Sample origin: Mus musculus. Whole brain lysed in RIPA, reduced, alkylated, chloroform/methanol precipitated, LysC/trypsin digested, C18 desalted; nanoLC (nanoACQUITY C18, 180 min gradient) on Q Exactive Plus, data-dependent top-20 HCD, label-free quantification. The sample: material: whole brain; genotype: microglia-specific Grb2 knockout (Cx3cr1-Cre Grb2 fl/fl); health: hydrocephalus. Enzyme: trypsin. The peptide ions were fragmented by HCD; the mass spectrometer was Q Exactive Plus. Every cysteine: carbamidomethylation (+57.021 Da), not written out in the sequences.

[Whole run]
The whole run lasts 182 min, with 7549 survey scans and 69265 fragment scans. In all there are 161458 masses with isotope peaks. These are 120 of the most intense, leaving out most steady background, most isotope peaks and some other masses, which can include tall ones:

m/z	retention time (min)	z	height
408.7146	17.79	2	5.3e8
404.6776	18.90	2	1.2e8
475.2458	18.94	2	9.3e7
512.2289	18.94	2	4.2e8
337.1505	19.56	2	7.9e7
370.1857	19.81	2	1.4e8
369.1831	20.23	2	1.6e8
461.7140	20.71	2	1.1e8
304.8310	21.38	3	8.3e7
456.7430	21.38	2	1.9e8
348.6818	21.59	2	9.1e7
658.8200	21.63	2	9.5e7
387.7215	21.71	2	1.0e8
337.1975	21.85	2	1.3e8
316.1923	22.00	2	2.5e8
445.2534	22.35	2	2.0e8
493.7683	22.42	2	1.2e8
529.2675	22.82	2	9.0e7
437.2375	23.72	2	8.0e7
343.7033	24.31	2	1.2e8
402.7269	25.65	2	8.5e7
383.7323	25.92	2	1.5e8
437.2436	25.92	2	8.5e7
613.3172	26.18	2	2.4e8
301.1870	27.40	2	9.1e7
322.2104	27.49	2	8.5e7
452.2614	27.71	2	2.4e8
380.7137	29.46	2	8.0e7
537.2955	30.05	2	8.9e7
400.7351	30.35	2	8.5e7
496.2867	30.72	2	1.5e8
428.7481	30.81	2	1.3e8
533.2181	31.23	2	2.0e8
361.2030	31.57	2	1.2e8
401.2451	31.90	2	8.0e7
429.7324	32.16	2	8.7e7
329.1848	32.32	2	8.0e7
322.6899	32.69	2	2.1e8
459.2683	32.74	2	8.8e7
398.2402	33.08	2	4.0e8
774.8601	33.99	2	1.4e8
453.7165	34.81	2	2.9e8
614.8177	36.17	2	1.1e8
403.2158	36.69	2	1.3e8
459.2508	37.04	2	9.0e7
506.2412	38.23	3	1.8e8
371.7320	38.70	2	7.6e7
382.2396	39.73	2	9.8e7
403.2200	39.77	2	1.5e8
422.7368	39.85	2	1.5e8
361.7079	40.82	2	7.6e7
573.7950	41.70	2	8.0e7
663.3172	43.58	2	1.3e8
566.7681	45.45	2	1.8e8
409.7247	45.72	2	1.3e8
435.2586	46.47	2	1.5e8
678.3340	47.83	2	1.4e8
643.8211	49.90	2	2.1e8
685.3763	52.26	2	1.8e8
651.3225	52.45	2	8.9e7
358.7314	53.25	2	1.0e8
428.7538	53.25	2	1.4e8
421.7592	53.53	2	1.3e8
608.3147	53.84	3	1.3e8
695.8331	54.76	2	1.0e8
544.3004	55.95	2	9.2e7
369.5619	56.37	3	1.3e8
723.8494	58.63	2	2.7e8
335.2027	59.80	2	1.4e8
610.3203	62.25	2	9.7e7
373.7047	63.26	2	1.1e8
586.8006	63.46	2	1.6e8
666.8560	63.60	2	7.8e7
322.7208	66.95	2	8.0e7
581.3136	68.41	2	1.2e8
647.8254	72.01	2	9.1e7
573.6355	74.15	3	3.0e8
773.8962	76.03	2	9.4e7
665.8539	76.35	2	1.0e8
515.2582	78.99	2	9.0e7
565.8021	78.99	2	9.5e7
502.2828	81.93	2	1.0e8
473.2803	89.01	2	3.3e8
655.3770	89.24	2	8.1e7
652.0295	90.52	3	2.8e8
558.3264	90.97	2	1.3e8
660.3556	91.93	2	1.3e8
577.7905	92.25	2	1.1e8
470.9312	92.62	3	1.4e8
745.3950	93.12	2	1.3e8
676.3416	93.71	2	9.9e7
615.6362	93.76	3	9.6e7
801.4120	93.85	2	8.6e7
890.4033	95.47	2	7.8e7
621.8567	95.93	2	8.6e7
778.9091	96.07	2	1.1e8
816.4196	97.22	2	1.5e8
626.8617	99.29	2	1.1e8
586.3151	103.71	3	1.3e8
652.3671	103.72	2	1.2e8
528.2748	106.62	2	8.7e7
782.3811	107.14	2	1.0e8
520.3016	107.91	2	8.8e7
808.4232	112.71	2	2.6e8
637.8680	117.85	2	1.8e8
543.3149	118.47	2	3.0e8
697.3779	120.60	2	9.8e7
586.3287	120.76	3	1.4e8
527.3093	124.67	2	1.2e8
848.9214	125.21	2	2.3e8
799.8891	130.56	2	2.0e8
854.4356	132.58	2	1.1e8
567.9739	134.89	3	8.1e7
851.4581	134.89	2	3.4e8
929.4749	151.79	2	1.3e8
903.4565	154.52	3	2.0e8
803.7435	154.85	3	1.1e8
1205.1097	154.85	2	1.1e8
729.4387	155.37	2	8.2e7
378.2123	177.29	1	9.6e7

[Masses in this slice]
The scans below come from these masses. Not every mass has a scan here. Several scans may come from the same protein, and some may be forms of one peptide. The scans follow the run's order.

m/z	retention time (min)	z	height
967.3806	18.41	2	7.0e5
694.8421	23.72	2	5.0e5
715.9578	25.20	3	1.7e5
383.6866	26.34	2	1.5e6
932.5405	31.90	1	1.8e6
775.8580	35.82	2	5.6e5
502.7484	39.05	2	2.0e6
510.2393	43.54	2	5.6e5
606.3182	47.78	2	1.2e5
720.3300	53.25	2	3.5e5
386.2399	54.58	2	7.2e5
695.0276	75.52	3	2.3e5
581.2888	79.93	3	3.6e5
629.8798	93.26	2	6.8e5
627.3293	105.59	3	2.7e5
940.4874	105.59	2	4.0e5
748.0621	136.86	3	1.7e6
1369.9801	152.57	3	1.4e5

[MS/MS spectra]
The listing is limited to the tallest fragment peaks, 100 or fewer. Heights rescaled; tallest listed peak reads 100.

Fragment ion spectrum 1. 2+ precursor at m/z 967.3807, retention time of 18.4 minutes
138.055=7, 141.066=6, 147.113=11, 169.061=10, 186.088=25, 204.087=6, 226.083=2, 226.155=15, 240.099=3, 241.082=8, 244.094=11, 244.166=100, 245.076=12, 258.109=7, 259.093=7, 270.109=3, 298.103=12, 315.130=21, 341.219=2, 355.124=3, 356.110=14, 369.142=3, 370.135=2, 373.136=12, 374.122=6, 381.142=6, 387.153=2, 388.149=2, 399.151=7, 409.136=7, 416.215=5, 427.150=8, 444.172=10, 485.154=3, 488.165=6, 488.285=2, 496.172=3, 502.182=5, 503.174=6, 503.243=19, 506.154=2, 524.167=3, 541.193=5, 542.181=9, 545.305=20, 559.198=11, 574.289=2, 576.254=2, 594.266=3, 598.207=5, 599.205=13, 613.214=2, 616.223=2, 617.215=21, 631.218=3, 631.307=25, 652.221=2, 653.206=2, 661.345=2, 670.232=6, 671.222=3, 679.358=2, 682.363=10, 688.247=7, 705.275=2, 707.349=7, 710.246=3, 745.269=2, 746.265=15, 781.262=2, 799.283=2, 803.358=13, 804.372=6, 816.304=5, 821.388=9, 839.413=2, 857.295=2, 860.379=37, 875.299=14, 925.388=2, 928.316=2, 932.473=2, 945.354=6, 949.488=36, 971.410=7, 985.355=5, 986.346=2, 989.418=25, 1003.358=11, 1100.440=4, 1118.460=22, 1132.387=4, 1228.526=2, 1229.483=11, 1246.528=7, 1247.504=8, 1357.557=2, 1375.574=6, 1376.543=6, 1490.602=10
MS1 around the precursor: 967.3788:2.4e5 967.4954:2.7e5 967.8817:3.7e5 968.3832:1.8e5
Call: ANEEDEQEEGGDGASGDPK (very high)
Protein: 28 kDa heat- and acid-stable phosphoprotein (Pdap1, Q3UHX2)
Labelled peaks:
147.113 y1+
244.166 y2+
416.215 y4+
503.243 y5+
574.289 y6+
631.307 y7+
803.358 y9+
860.379 y10+
989.418 y11+
1118.460 y12+
1246.528 y13+
1375.574 y14+
1490.602 y15+
186.088 b2+
315.130 b3+
444.172 b4+
559.198 b5+
688.247 b6+
816.304 b7+
945.354 b8+
226.155 y2-H2O+
971.410 y11-H2O+
1100.440 y12-H2O+
1228.526 y13-H2O+
1229.483 y13-NH3+
1357.557 y14-H2O+
169.061 b2-NH3+
298.103 b3-NH3+
427.150 b4-NH3+
541.193 b5-H2O+
542.181 b5-NH3+
670.232 b6-H2O+
671.222 b6-NH3+
799.283 b7-NH3+
928.316 b8-NH3+
226.083 int(NE-H2O)
240.099 int(EQ-H2O)
241.082 int(EE-H2O)
244.094 int(NE)
245.076 int(ED)
258.109 int(EQ)
259.093 int(EE)
270.109 int(GDP)
355.124 int(NEE-H2O)
356.110 int(EED-H2O)
369.142 int(EQE-H2O)
373.136 int(NEE)
374.122 int(EED)
387.153 int(EQE)
488.165 int(NEED)
502.182 int(EDEQ)

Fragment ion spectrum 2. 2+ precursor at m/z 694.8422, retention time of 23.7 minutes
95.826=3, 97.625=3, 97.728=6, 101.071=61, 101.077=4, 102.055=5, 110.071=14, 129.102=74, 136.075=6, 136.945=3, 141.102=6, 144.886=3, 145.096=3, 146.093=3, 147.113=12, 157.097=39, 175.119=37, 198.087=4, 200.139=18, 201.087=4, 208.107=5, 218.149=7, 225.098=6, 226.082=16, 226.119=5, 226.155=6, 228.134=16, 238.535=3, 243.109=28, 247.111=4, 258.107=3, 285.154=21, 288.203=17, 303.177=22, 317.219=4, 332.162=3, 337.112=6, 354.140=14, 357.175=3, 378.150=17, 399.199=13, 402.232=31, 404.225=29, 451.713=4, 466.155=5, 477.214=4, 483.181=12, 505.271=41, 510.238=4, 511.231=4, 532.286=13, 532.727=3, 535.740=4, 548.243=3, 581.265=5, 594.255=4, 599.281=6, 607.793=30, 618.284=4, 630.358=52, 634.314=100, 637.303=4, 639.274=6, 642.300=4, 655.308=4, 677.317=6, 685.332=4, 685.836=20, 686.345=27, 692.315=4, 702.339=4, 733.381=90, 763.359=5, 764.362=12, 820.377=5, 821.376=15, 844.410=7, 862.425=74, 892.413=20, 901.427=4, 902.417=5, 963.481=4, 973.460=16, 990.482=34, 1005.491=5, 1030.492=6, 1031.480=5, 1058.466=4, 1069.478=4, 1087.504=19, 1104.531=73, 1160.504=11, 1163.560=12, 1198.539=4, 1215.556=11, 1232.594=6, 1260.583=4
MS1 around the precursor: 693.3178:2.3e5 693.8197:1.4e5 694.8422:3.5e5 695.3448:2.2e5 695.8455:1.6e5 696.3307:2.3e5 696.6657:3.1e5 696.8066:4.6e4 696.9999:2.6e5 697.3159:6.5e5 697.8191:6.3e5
Call: GVQNQEVETTGAR (very high)
Protein: BTB/POZ domain-containing protein 8 (Btbd8, D3YUB6)
Labelled peaks:
175.119 y1+
303.177 y3+
404.225 y4+
505.271 y5+
634.314 y6+
733.381 y7+
862.425 y8+
990.482 y9+
1104.531 y10+
1232.594 y11+
157.097 b2+
285.154 b3+
399.199 b4+
844.410 y8-H2O+
973.460 y9-NH3+
1087.504 y10-NH3+
1215.556 y11-NH3+
607.793 y11-H2O++
639.274 b6-NH3+
1069.478 b10-NH3+
129.102 a2+
685.836 precursor-H2O++
200.139 int(VQ-CO)
228.134 int(VQ)
243.109 int(QN)
258.107 int(QE)
357.175 int(QEV)
101.071 imm(Q)
102.055 imm(E)

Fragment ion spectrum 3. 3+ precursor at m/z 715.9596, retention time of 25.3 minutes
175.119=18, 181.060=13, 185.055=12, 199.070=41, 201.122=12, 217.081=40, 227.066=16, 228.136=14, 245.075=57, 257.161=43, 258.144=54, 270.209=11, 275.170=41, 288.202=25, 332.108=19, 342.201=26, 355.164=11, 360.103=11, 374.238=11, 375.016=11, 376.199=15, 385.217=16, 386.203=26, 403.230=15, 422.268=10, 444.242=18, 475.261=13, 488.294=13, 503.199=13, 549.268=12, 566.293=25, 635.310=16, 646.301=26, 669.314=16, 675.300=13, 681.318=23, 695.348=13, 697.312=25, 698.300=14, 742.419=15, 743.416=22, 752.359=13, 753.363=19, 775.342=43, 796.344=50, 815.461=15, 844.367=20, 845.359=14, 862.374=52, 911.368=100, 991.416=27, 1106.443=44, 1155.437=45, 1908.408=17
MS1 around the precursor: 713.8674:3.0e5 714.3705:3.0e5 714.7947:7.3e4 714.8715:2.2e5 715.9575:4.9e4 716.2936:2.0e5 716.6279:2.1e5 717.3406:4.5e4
Call: KSLDSDESEDEDDDYQQK (very high)
Protein: 28 kDa heat- and acid-stable phosphoprotein (Pdap1, Q3UHX2)
Labelled peaks:
275.170 y2+
403.230 y3+
566.293 y4+
681.318 y5+
796.344 y6+
911.368 y7+
1155.437 y9+
444.242 b4+
646.301 b6+
775.342 b7+
862.374 b8+
991.416 b9+
1106.443 b10+
257.161 y2-H2O+
258.144 y2-NH3+
385.217 y3-H2O+
386.203 y3-NH3+
549.268 y4-NH3+
844.367 b8-H2O+
199.070 int(ES-H2O)
201.122 int(SL)
217.081 int(ES)
227.066 int(DE-H2O)
245.075 int(DE)
332.108 int(SDE)
360.103 int(DED)

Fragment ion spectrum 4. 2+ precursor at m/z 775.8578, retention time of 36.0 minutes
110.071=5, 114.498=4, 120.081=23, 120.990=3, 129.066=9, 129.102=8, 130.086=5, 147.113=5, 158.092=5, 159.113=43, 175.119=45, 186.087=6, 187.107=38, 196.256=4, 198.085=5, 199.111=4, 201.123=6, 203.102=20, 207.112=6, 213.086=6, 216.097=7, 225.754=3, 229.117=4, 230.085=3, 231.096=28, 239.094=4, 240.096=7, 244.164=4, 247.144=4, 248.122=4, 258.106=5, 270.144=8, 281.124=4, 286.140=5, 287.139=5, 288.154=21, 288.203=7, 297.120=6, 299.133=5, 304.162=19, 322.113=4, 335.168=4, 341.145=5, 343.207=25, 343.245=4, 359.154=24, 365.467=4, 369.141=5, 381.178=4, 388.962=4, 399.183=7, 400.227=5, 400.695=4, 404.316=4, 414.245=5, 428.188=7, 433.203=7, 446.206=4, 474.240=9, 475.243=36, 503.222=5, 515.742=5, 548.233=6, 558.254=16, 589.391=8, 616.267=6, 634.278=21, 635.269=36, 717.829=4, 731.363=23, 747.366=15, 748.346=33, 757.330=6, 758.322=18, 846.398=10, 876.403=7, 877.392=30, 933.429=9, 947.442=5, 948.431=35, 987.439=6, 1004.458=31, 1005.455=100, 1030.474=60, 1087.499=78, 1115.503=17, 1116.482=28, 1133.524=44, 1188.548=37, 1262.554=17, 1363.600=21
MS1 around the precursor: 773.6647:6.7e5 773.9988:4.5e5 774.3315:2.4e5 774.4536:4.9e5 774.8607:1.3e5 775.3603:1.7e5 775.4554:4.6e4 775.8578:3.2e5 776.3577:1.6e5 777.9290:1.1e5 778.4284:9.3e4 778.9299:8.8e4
Call: AGSFTGPSDSETAPAR (very high)
Protein: Centrosomal protein of 170 kDa protein B (Cep170b, Q80U49)
Labelled peaks:
175.119 y1+
343.207 y3+
414.245 y4+
731.363 y7+
846.398 y8+
933.429 y9+
1030.474 y10+
515.742 y10++
1087.499 y11+
1188.548 y12+
129.066 b2+
216.097 b3+
158.092 y1-NH3+
198.085 b3-H2O+
446.206 b5-H2O+
503.222 b6-H2O+
270.144 int(TAP)
120.081 imm(F)
Looks chimeric with: SVTEQGAELSNEER, charge 2, m/z 774.86; its peaks: b2+ 187.107, b3+ 288.154, y2+ 304.162, y3+ 433.203, y5+ 634.278, y6+ 747.366, y7+ 876.403, y8+ 947.442, y9+ 1004.458

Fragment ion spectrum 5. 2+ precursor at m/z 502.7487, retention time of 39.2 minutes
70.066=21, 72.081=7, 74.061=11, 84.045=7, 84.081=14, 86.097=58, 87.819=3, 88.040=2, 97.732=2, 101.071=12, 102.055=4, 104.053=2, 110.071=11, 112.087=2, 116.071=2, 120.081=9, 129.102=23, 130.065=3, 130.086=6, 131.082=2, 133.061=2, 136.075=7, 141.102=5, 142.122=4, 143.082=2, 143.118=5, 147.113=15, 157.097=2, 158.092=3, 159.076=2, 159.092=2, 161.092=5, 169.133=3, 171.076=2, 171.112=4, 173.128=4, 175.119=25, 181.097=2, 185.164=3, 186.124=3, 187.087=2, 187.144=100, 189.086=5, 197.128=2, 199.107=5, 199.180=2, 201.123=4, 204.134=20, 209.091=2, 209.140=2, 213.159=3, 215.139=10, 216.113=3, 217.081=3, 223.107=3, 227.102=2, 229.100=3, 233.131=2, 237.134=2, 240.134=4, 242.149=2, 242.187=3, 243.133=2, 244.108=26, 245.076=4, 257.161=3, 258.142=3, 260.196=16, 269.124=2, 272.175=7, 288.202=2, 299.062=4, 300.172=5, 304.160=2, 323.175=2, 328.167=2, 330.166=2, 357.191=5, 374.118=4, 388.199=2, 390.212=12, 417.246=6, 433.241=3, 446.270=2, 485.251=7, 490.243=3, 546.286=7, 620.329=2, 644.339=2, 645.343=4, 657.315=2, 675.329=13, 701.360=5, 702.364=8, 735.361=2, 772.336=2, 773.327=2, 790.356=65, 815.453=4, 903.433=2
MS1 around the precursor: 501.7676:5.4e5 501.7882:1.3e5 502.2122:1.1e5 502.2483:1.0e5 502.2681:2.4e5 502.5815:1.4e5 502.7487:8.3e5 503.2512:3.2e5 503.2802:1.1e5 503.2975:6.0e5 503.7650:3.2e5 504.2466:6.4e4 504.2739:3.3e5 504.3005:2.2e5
Call: TIDEELER (very high)
Protein: Thioredoxin-related transmembrane protein 2 (Tmx2, Q9D710)
Labelled peaks:
175.119 y1+
304.160 y2+
417.246 y3+
546.286 y4+
675.329 y5+
790.356 y6+
903.433 y7+
215.139 b2+
330.166 b3+
158.092 y1-NH3+
657.315 y5-H2O+
772.336 y6-H2O+
773.327 y6-NH3+
197.128 b2-H2O+
74.061 a1+
187.144 a2+
217.081 int(DE-CO)
243.133 int(EL)
245.076 int(DE)
374.118 int(DEE)
84.045 imm(E-H2O)
86.097 imm(L/I)
88.040 imm(D)
102.055 imm(E)
112.087 imm(R-NH3)

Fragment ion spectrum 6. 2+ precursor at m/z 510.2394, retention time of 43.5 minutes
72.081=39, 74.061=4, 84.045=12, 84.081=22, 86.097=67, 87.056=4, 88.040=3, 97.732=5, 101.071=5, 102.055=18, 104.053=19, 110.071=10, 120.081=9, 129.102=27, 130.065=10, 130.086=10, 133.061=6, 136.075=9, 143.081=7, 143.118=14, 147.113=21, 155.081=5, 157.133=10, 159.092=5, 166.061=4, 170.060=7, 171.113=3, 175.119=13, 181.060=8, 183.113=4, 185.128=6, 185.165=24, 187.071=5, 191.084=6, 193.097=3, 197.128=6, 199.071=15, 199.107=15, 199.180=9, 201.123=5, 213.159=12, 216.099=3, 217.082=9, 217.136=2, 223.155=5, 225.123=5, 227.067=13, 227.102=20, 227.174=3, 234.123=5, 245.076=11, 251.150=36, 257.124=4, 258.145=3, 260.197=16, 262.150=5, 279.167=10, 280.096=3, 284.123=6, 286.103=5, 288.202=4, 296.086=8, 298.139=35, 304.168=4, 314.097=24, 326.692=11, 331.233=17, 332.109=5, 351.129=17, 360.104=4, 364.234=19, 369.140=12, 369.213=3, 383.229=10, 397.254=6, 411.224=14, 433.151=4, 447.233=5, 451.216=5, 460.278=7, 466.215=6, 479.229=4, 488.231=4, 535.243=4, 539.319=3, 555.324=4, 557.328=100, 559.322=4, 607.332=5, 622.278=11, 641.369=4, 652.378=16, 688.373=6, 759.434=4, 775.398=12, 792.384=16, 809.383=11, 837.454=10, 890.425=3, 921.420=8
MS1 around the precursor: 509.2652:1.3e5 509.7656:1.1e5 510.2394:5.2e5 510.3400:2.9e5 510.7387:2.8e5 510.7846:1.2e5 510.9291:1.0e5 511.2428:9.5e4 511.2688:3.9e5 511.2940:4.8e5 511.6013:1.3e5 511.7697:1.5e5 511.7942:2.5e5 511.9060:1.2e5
Call: EDSMPEALK (very high)
Protein: FERM, ARHGEF and pleckstrin domain-containing protein 1 (Farp1, F8VPU2)
Labelled peaks:
147.113 y1+
260.197 y2+
331.233 y3+
460.278 y4+
557.328 y5+
279.167 y5++
688.373 y6+
775.398 y7+
890.425 y8+
245.076 b2+
332.109 b3+
129.102 y1-H2O+
130.086 y1-NH3+
539.319 y5-H2O+
227.067 b2-H2O+
314.097 b3-H2O+
102.055 a1+
217.082 a2+
298.139 int(PEA)
411.224 int(PEAL)
84.045 imm(E-H2O)
84.081 imm(K-NH3)
86.097 imm(L/I)
88.040 imm(D)
104.053 imm(M)

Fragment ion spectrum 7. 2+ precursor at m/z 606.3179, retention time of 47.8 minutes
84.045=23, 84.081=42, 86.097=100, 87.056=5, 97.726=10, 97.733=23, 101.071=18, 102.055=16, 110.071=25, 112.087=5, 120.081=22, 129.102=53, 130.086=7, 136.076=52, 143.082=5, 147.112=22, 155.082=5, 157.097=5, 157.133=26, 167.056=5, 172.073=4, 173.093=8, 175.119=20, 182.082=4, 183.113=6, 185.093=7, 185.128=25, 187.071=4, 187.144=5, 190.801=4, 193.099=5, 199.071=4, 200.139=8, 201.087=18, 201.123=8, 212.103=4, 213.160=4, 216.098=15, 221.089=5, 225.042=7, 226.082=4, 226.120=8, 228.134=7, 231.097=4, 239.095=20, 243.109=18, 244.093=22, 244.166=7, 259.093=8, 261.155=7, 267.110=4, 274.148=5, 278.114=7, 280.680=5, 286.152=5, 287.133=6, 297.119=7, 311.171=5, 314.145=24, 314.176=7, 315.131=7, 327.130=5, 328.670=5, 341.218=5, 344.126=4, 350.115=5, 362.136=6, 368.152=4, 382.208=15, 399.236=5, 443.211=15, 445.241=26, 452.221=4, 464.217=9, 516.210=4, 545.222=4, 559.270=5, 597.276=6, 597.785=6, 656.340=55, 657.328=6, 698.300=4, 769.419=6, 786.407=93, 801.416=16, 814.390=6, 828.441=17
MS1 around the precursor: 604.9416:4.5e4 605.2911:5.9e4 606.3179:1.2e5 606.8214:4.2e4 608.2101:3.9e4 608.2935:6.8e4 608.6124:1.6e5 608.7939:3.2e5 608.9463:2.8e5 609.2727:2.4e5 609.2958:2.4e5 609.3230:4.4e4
Call: LAEEIPNPSNK (very high)
Protein: Importin-13 (Ipo13, Q8K0C1)
Labelled peaks:
147.112 y1+
261.155 y2+
445.241 y4+
656.340 y6+
328.670 y6++
769.419 y7+
185.128 b2+
314.176 b3+
443.211 b4+
129.102 y1-H2O+
130.086 y1-NH3+
157.133 a2+
84.045 imm(E-H2O)
84.081 imm(K-NH3)
86.097 imm(L/I)
87.056 imm(N)
102.055 imm(E)

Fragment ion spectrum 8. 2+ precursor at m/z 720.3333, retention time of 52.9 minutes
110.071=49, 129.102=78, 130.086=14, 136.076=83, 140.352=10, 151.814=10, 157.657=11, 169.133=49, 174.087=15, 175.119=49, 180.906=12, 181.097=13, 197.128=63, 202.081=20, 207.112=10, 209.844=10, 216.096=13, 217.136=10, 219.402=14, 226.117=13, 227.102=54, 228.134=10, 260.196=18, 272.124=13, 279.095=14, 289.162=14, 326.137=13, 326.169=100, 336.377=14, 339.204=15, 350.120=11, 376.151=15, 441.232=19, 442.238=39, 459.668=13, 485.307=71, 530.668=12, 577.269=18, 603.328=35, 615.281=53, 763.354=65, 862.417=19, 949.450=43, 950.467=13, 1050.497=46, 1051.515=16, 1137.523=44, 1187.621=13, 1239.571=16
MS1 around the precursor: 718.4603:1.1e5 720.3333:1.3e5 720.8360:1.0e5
Call: NSTSTSVCPSPFR (very high)
Protein: Receptor-type tyrosine-protein phosphatase R (Ptprr, Q62132)
Labelled peaks:
175.119 y1+
603.328 y5+
763.354 y6+
862.417 y7+
949.450 y8+
1050.497 y9+
1137.523 y10+
202.081 b2+
174.087 a2+

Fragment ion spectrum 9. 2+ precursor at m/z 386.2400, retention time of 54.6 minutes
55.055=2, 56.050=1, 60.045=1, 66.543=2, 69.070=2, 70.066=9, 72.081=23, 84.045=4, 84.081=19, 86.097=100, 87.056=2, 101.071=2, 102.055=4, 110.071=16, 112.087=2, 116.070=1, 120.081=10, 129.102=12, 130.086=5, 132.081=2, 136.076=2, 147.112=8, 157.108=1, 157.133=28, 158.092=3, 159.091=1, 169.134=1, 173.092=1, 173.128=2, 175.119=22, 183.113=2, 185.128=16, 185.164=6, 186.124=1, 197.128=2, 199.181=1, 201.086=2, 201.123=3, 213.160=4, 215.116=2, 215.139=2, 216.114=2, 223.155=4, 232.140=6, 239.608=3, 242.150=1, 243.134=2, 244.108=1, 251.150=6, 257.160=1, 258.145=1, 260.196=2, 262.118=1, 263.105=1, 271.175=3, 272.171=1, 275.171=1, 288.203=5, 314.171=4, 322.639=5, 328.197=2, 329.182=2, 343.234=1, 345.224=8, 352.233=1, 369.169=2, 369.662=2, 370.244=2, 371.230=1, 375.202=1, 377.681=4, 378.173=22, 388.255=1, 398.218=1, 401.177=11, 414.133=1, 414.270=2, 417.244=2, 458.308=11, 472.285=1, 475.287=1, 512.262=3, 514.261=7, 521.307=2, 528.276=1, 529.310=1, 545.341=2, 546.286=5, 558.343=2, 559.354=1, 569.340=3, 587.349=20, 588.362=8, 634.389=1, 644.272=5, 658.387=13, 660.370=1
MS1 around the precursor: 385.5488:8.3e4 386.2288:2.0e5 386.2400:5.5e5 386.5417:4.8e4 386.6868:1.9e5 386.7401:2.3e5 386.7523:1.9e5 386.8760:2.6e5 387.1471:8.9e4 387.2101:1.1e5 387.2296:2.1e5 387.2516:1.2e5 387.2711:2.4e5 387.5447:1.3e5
Call: LAELIGR (very high)
Protein: N-terminal EF-hand calcium-binding protein 2 (Necab2, Q91ZP9)
Labelled peaks:
175.119 y1+
232.140 y2+
345.224 y3+
458.308 y4+
587.349 y5+
658.387 y6+
185.128 b2+
314.171 b3+
157.108 y1-H2O+
158.092 y1-NH3+
215.116 y2-NH3+
328.197 y3-NH3+
569.340 y5-H2O+
157.133 a2+
173.092 int(AE-CO)
201.086 int(AE)
215.139 int(EL-CO)
243.134 int(EL)
84.045 imm(E-H2O)
86.097 imm(L/I)
102.055 imm(E)
112.087 imm(R-NH3)
Looks chimeric with: REDLVEEIR, charge 3, m/z 386.88; its peaks: y2+ 288.203, b3+ 401.177, y3+ 417.244, b4+ 514.261, y4+ 546.286

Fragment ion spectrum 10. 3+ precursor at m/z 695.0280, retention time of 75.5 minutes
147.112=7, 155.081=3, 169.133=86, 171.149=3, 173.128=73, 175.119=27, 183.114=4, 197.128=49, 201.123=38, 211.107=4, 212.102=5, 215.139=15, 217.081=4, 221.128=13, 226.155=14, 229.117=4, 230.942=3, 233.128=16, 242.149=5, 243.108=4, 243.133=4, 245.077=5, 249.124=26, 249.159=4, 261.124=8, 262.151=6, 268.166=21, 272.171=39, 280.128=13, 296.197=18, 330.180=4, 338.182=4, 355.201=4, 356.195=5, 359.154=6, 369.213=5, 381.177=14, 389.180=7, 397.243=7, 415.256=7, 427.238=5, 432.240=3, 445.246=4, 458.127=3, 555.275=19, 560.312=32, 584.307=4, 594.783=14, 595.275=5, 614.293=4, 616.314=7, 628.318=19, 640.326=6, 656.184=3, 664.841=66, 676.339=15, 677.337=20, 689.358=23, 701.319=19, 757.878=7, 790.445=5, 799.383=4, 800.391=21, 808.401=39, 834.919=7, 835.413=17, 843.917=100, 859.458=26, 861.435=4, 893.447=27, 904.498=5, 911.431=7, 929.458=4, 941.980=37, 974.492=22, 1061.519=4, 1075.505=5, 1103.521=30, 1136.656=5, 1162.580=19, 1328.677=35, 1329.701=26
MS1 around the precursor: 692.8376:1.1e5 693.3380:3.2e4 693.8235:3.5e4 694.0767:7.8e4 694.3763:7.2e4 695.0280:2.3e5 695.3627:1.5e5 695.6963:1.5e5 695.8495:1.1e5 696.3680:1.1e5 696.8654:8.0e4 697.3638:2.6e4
Call: SLPVATGEPKEDGLEGQISR (very high)
Protein: N-terminal EF-hand calcium-binding protein 2 (Necab2, Q91ZP9)
Labelled peaks:
175.119 y1+
262.151 y2+
560.312 y5+
689.358 y6+
859.458 y8+
974.492 y9+
1103.521 y10+
616.314 y11++
1328.677 y12+
664.841 y12++
757.878 y14++
808.401 y15++
843.917 y16++
893.447 y17++
941.980 y18++
628.318 y18+++
201.123 b2+
397.243 b4+
799.383 y15-H2O++
834.919 y16-H2O++
835.413 y16-NH3++
183.114 b2-H2O+
173.128 a2+
169.133 int(PV-CO)
197.128 int(PV)
215.139 int(LE-CO)
217.081 int(ED-CO)
226.155 int(PK)
242.149 int(QI)
243.133 int(LE)
245.077 int(ED)
268.166 int(PVA)
359.154 int(ATGE)
369.213 int(PVAT)
555.275 int(PVATGE)
640.326 int(PKEDGL)

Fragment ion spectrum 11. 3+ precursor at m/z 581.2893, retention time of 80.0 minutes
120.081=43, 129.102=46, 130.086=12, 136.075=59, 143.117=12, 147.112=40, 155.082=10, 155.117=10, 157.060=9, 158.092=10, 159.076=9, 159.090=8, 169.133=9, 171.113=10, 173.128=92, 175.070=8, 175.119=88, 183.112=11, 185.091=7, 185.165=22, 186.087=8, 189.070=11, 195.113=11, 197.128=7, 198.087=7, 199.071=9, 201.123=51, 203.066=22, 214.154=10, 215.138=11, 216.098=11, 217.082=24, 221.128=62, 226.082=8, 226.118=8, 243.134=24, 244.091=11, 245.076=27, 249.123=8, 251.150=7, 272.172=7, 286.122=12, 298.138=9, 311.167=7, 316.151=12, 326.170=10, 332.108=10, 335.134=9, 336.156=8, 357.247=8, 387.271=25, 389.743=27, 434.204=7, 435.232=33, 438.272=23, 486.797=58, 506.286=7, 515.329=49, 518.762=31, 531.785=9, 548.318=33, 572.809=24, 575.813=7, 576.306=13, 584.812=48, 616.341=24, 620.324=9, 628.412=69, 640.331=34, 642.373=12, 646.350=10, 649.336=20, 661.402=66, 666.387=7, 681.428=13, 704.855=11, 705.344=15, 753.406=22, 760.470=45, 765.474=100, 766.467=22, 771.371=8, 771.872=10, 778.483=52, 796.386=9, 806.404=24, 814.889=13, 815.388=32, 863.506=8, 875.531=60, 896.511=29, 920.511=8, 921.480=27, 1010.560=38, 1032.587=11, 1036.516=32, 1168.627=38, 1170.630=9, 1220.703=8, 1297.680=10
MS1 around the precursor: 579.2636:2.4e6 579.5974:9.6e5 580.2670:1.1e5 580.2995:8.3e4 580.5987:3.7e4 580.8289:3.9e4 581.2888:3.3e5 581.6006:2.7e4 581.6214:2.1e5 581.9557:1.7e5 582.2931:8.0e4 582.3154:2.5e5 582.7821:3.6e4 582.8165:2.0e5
Call: LSDEEGTNMHLQLVR (very high)
Protein: N-terminal EF-hand calcium-binding protein 2 (Necab2, Q91ZP9)
Labelled peaks:
175.119 y1+
387.271 y3+
515.329 y4+
628.412 y5+
765.474 y6+
896.511 y7+
1010.560 y8+
1168.627 y10+
584.812 y10++
1297.680 y11+
649.336 y11++
771.371 y13++
814.889 y14++
201.123 b2+
316.151 b3+
158.092 y1-NH3+
575.813 y10-H2O++
576.306 y10-NH3++
640.331 y11-H2O++
704.855 y12-H2O++
705.344 y12-NH3++
183.112 b2-H2O+
298.138 b3-H2O+
173.128 a2+
332.108 int(SDE)
771.872 y13++ M+1

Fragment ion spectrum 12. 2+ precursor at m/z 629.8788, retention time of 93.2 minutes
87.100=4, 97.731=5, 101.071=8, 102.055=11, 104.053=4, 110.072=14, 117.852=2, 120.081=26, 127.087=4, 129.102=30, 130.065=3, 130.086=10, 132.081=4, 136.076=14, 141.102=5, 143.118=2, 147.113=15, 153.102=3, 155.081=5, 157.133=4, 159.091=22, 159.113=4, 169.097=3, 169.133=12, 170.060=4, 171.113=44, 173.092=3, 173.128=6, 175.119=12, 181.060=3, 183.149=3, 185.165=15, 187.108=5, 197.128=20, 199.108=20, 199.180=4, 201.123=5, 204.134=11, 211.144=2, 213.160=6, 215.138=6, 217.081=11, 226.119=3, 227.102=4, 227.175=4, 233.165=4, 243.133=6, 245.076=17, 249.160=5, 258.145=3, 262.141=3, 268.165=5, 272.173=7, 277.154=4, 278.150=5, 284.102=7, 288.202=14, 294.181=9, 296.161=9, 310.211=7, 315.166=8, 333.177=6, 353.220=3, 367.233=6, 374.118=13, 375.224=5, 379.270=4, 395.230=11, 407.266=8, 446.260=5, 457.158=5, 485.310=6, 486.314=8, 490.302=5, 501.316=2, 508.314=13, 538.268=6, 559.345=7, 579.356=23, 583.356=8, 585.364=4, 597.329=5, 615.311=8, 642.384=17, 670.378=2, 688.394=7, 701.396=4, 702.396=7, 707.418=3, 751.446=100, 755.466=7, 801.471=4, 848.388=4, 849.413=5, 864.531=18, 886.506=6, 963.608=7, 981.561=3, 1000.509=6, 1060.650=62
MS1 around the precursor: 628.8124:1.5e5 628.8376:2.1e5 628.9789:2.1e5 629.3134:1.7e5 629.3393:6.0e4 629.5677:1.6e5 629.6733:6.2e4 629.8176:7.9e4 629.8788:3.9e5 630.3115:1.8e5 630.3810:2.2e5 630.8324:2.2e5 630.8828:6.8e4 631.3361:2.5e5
Call: TPPVLPAPLTPR (very high)
Protein: Centrosomal protein of 170 kDa protein B (Cep170b, Q80U49)
Labelled peaks:
175.119 y1+
272.173 y2+
583.356 y5+
751.446 y7+
864.531 y8+
1060.650 y10+
579.356 y11++
199.108 b2+
296.161 b3+
395.230 b4+
508.314 b5+
278.150 b3-H2O+
490.302 b5-H2O+
171.113 a2+
268.165 a3+
367.233 a4+
294.181 int(PPV)
310.211 int(PVL)
407.266 int(PPVL)
Looks chimeric with: DEEMIGPILDK, charge 2, m/z 630.31; its peaks: y1+ 147.113, b2+ 245.076, y2+ 262.141, b3+ 374.118, y3+ 375.224, y5+ 585.364, y6+ 642.384, y7+ 755.466, y8+ 886.506

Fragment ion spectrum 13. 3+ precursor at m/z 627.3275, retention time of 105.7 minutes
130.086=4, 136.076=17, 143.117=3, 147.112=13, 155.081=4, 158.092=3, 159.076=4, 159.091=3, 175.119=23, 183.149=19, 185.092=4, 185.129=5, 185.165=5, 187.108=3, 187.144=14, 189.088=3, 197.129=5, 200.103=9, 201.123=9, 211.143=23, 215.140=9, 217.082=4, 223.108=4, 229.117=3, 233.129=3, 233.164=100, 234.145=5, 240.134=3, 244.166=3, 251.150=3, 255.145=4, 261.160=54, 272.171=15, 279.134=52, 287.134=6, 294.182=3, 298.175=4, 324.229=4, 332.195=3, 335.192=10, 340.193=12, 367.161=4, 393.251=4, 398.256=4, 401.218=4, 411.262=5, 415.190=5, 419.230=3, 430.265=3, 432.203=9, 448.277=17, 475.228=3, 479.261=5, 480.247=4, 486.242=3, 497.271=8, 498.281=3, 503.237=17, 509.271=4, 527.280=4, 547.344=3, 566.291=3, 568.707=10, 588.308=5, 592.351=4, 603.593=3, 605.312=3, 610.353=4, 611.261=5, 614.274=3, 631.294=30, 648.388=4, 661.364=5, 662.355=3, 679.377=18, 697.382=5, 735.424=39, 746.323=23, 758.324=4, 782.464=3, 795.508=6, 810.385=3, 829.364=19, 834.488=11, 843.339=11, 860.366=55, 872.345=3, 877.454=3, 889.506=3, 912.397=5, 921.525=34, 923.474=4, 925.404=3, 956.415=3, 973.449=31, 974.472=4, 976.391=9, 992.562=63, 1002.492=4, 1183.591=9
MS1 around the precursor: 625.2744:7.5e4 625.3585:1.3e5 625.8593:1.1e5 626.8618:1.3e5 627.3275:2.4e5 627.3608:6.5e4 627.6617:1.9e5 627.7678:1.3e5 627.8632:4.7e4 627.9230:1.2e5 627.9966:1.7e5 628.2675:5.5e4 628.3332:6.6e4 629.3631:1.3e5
Call: QASPLISPLLNDQACPR (very high)
Protein: FERM, ARHGEF and pleckstrin domain-containing protein 1 (Farp1, F8VPU2)
Labelled peaks:
175.119 y1+
272.171 y2+
432.203 y3+
503.237 y4+
631.294 y5+
746.323 y6+
860.366 y7+
973.449 y8+
1183.591 y10+
200.103 b2+
287.134 b3+
497.271 b5+
610.353 b6+
697.382 b7+
158.092 y1-NH3+
255.145 y2-NH3+
614.274 y5-NH3+
843.339 y7-NH3+
956.415 y8-NH3+
367.161 b4-NH3+
479.261 b5-H2O+
480.247 b5-NH3+
679.377 b7-H2O+
889.506 b9-H2O+
298.175 int(SPL)
324.229 int(PLI)
411.262 int(SPLI)

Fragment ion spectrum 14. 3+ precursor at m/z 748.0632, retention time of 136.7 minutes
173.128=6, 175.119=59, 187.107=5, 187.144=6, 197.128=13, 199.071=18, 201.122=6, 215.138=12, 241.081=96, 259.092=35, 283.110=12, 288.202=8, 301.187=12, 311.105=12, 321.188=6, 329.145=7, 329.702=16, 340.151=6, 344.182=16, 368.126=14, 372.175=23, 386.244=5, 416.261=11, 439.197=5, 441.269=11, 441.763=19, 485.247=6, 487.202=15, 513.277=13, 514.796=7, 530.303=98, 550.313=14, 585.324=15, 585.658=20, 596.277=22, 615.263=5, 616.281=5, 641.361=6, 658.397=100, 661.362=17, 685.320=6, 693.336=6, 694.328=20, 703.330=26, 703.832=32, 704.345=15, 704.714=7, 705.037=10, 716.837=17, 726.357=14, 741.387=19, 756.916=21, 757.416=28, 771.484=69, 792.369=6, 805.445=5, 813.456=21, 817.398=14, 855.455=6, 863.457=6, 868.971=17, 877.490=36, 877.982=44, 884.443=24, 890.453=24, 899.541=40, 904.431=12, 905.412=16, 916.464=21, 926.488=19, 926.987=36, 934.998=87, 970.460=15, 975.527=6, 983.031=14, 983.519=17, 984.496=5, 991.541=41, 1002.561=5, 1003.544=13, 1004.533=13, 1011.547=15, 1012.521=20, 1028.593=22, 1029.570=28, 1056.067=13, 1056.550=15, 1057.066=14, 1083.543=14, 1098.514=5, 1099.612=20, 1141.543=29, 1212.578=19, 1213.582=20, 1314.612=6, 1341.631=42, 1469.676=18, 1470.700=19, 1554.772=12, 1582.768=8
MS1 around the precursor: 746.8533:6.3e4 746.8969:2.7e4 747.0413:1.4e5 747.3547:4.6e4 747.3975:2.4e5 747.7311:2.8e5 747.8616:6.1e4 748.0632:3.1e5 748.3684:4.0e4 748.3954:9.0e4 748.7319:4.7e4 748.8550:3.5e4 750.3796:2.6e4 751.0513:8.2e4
Call: no peptide assigned

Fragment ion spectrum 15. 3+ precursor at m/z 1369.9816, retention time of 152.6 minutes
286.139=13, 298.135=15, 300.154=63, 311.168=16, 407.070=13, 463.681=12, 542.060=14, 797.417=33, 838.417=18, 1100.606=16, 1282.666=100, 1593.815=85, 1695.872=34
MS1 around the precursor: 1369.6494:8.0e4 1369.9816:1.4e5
Call: VEAVDADCSPQFSQICSYEILTPDVPFTVDKDGYIK picked at isotope +1 (low)
Protein: Calsyntenin-1 (Clstn1, Q9EPL2), if the peptide is right
Labelled peaks:
1282.666 y11+
1593.815 y14+
797.417 y14++
300.154 b3+
286.139 int(AVD)

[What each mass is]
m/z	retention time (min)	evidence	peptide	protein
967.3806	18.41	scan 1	ANEEDEQEEGGDGASGDPK	Pdap1
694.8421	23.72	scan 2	GVQNQEVETTGAR	Btbd8
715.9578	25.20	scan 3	KSLDSDESEDEDDDYQQK	Pdap1
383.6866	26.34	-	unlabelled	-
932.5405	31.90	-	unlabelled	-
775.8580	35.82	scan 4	AGSFTGPSDSETAPAR	Cep170b
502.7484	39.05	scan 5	TIDEELER	Tmx2
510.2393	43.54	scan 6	EDSMPEALK	Farp1
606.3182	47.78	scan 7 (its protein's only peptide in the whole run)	LAEEIPNPSNK	Ipo13 (rests on one peptide)
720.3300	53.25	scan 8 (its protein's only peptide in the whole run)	NSTSTSVCPSPFR	Ptprr (rests on one peptide)
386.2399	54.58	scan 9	LAELIGR	Necab2
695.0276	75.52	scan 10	SLPVATGEPKEDGLEGQISR	Necab2
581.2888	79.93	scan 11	LSDEEGTNMHLQLVR	Necab2
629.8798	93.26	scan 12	TPPVLPAPLTPR	Cep170b
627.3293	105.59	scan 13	QASPLISPLLNDQACPR	Farp1
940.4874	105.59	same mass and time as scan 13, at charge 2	QASPLISPLLNDQACPR	Farp1
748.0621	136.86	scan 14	unlabelled	-
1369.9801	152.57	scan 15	VEAVDADCSPQFSQICSYEILTPDVPFTVDKDGYIK picked at isotope +1 (uncertain)	Clstn1, if the peptide is right

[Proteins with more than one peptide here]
- Scans 1 and 3: 2 peptides of 28 kDa heat- and acid-stable phosphoprotein (Pdap1, Q3UHX2). These scans cover residues 34-52 and 56-73 of its 181 residues.
- Scans 4 and 12: 2 peptides of Centrosomal protein of 170 kDa protein B (Cep170b, Q80U49). These scans cover residues 520-531 and 1164-1179 of its 1574 residues.
- Scans 6 and 13: 2 peptides of FERM, ARHGEF and pleckstrin domain-containing protein 1 (Farp1, F8VPU2). These scans cover residues 510-526 and 575-583 of its 1048 residues.
- Scans 9, 10 and 11: 3 peptides of N-terminal EF-hand calcium-binding protein 2 (Necab2, Q91ZP9). These scans cover residues 238-264 and 278-292 of its 389 residues.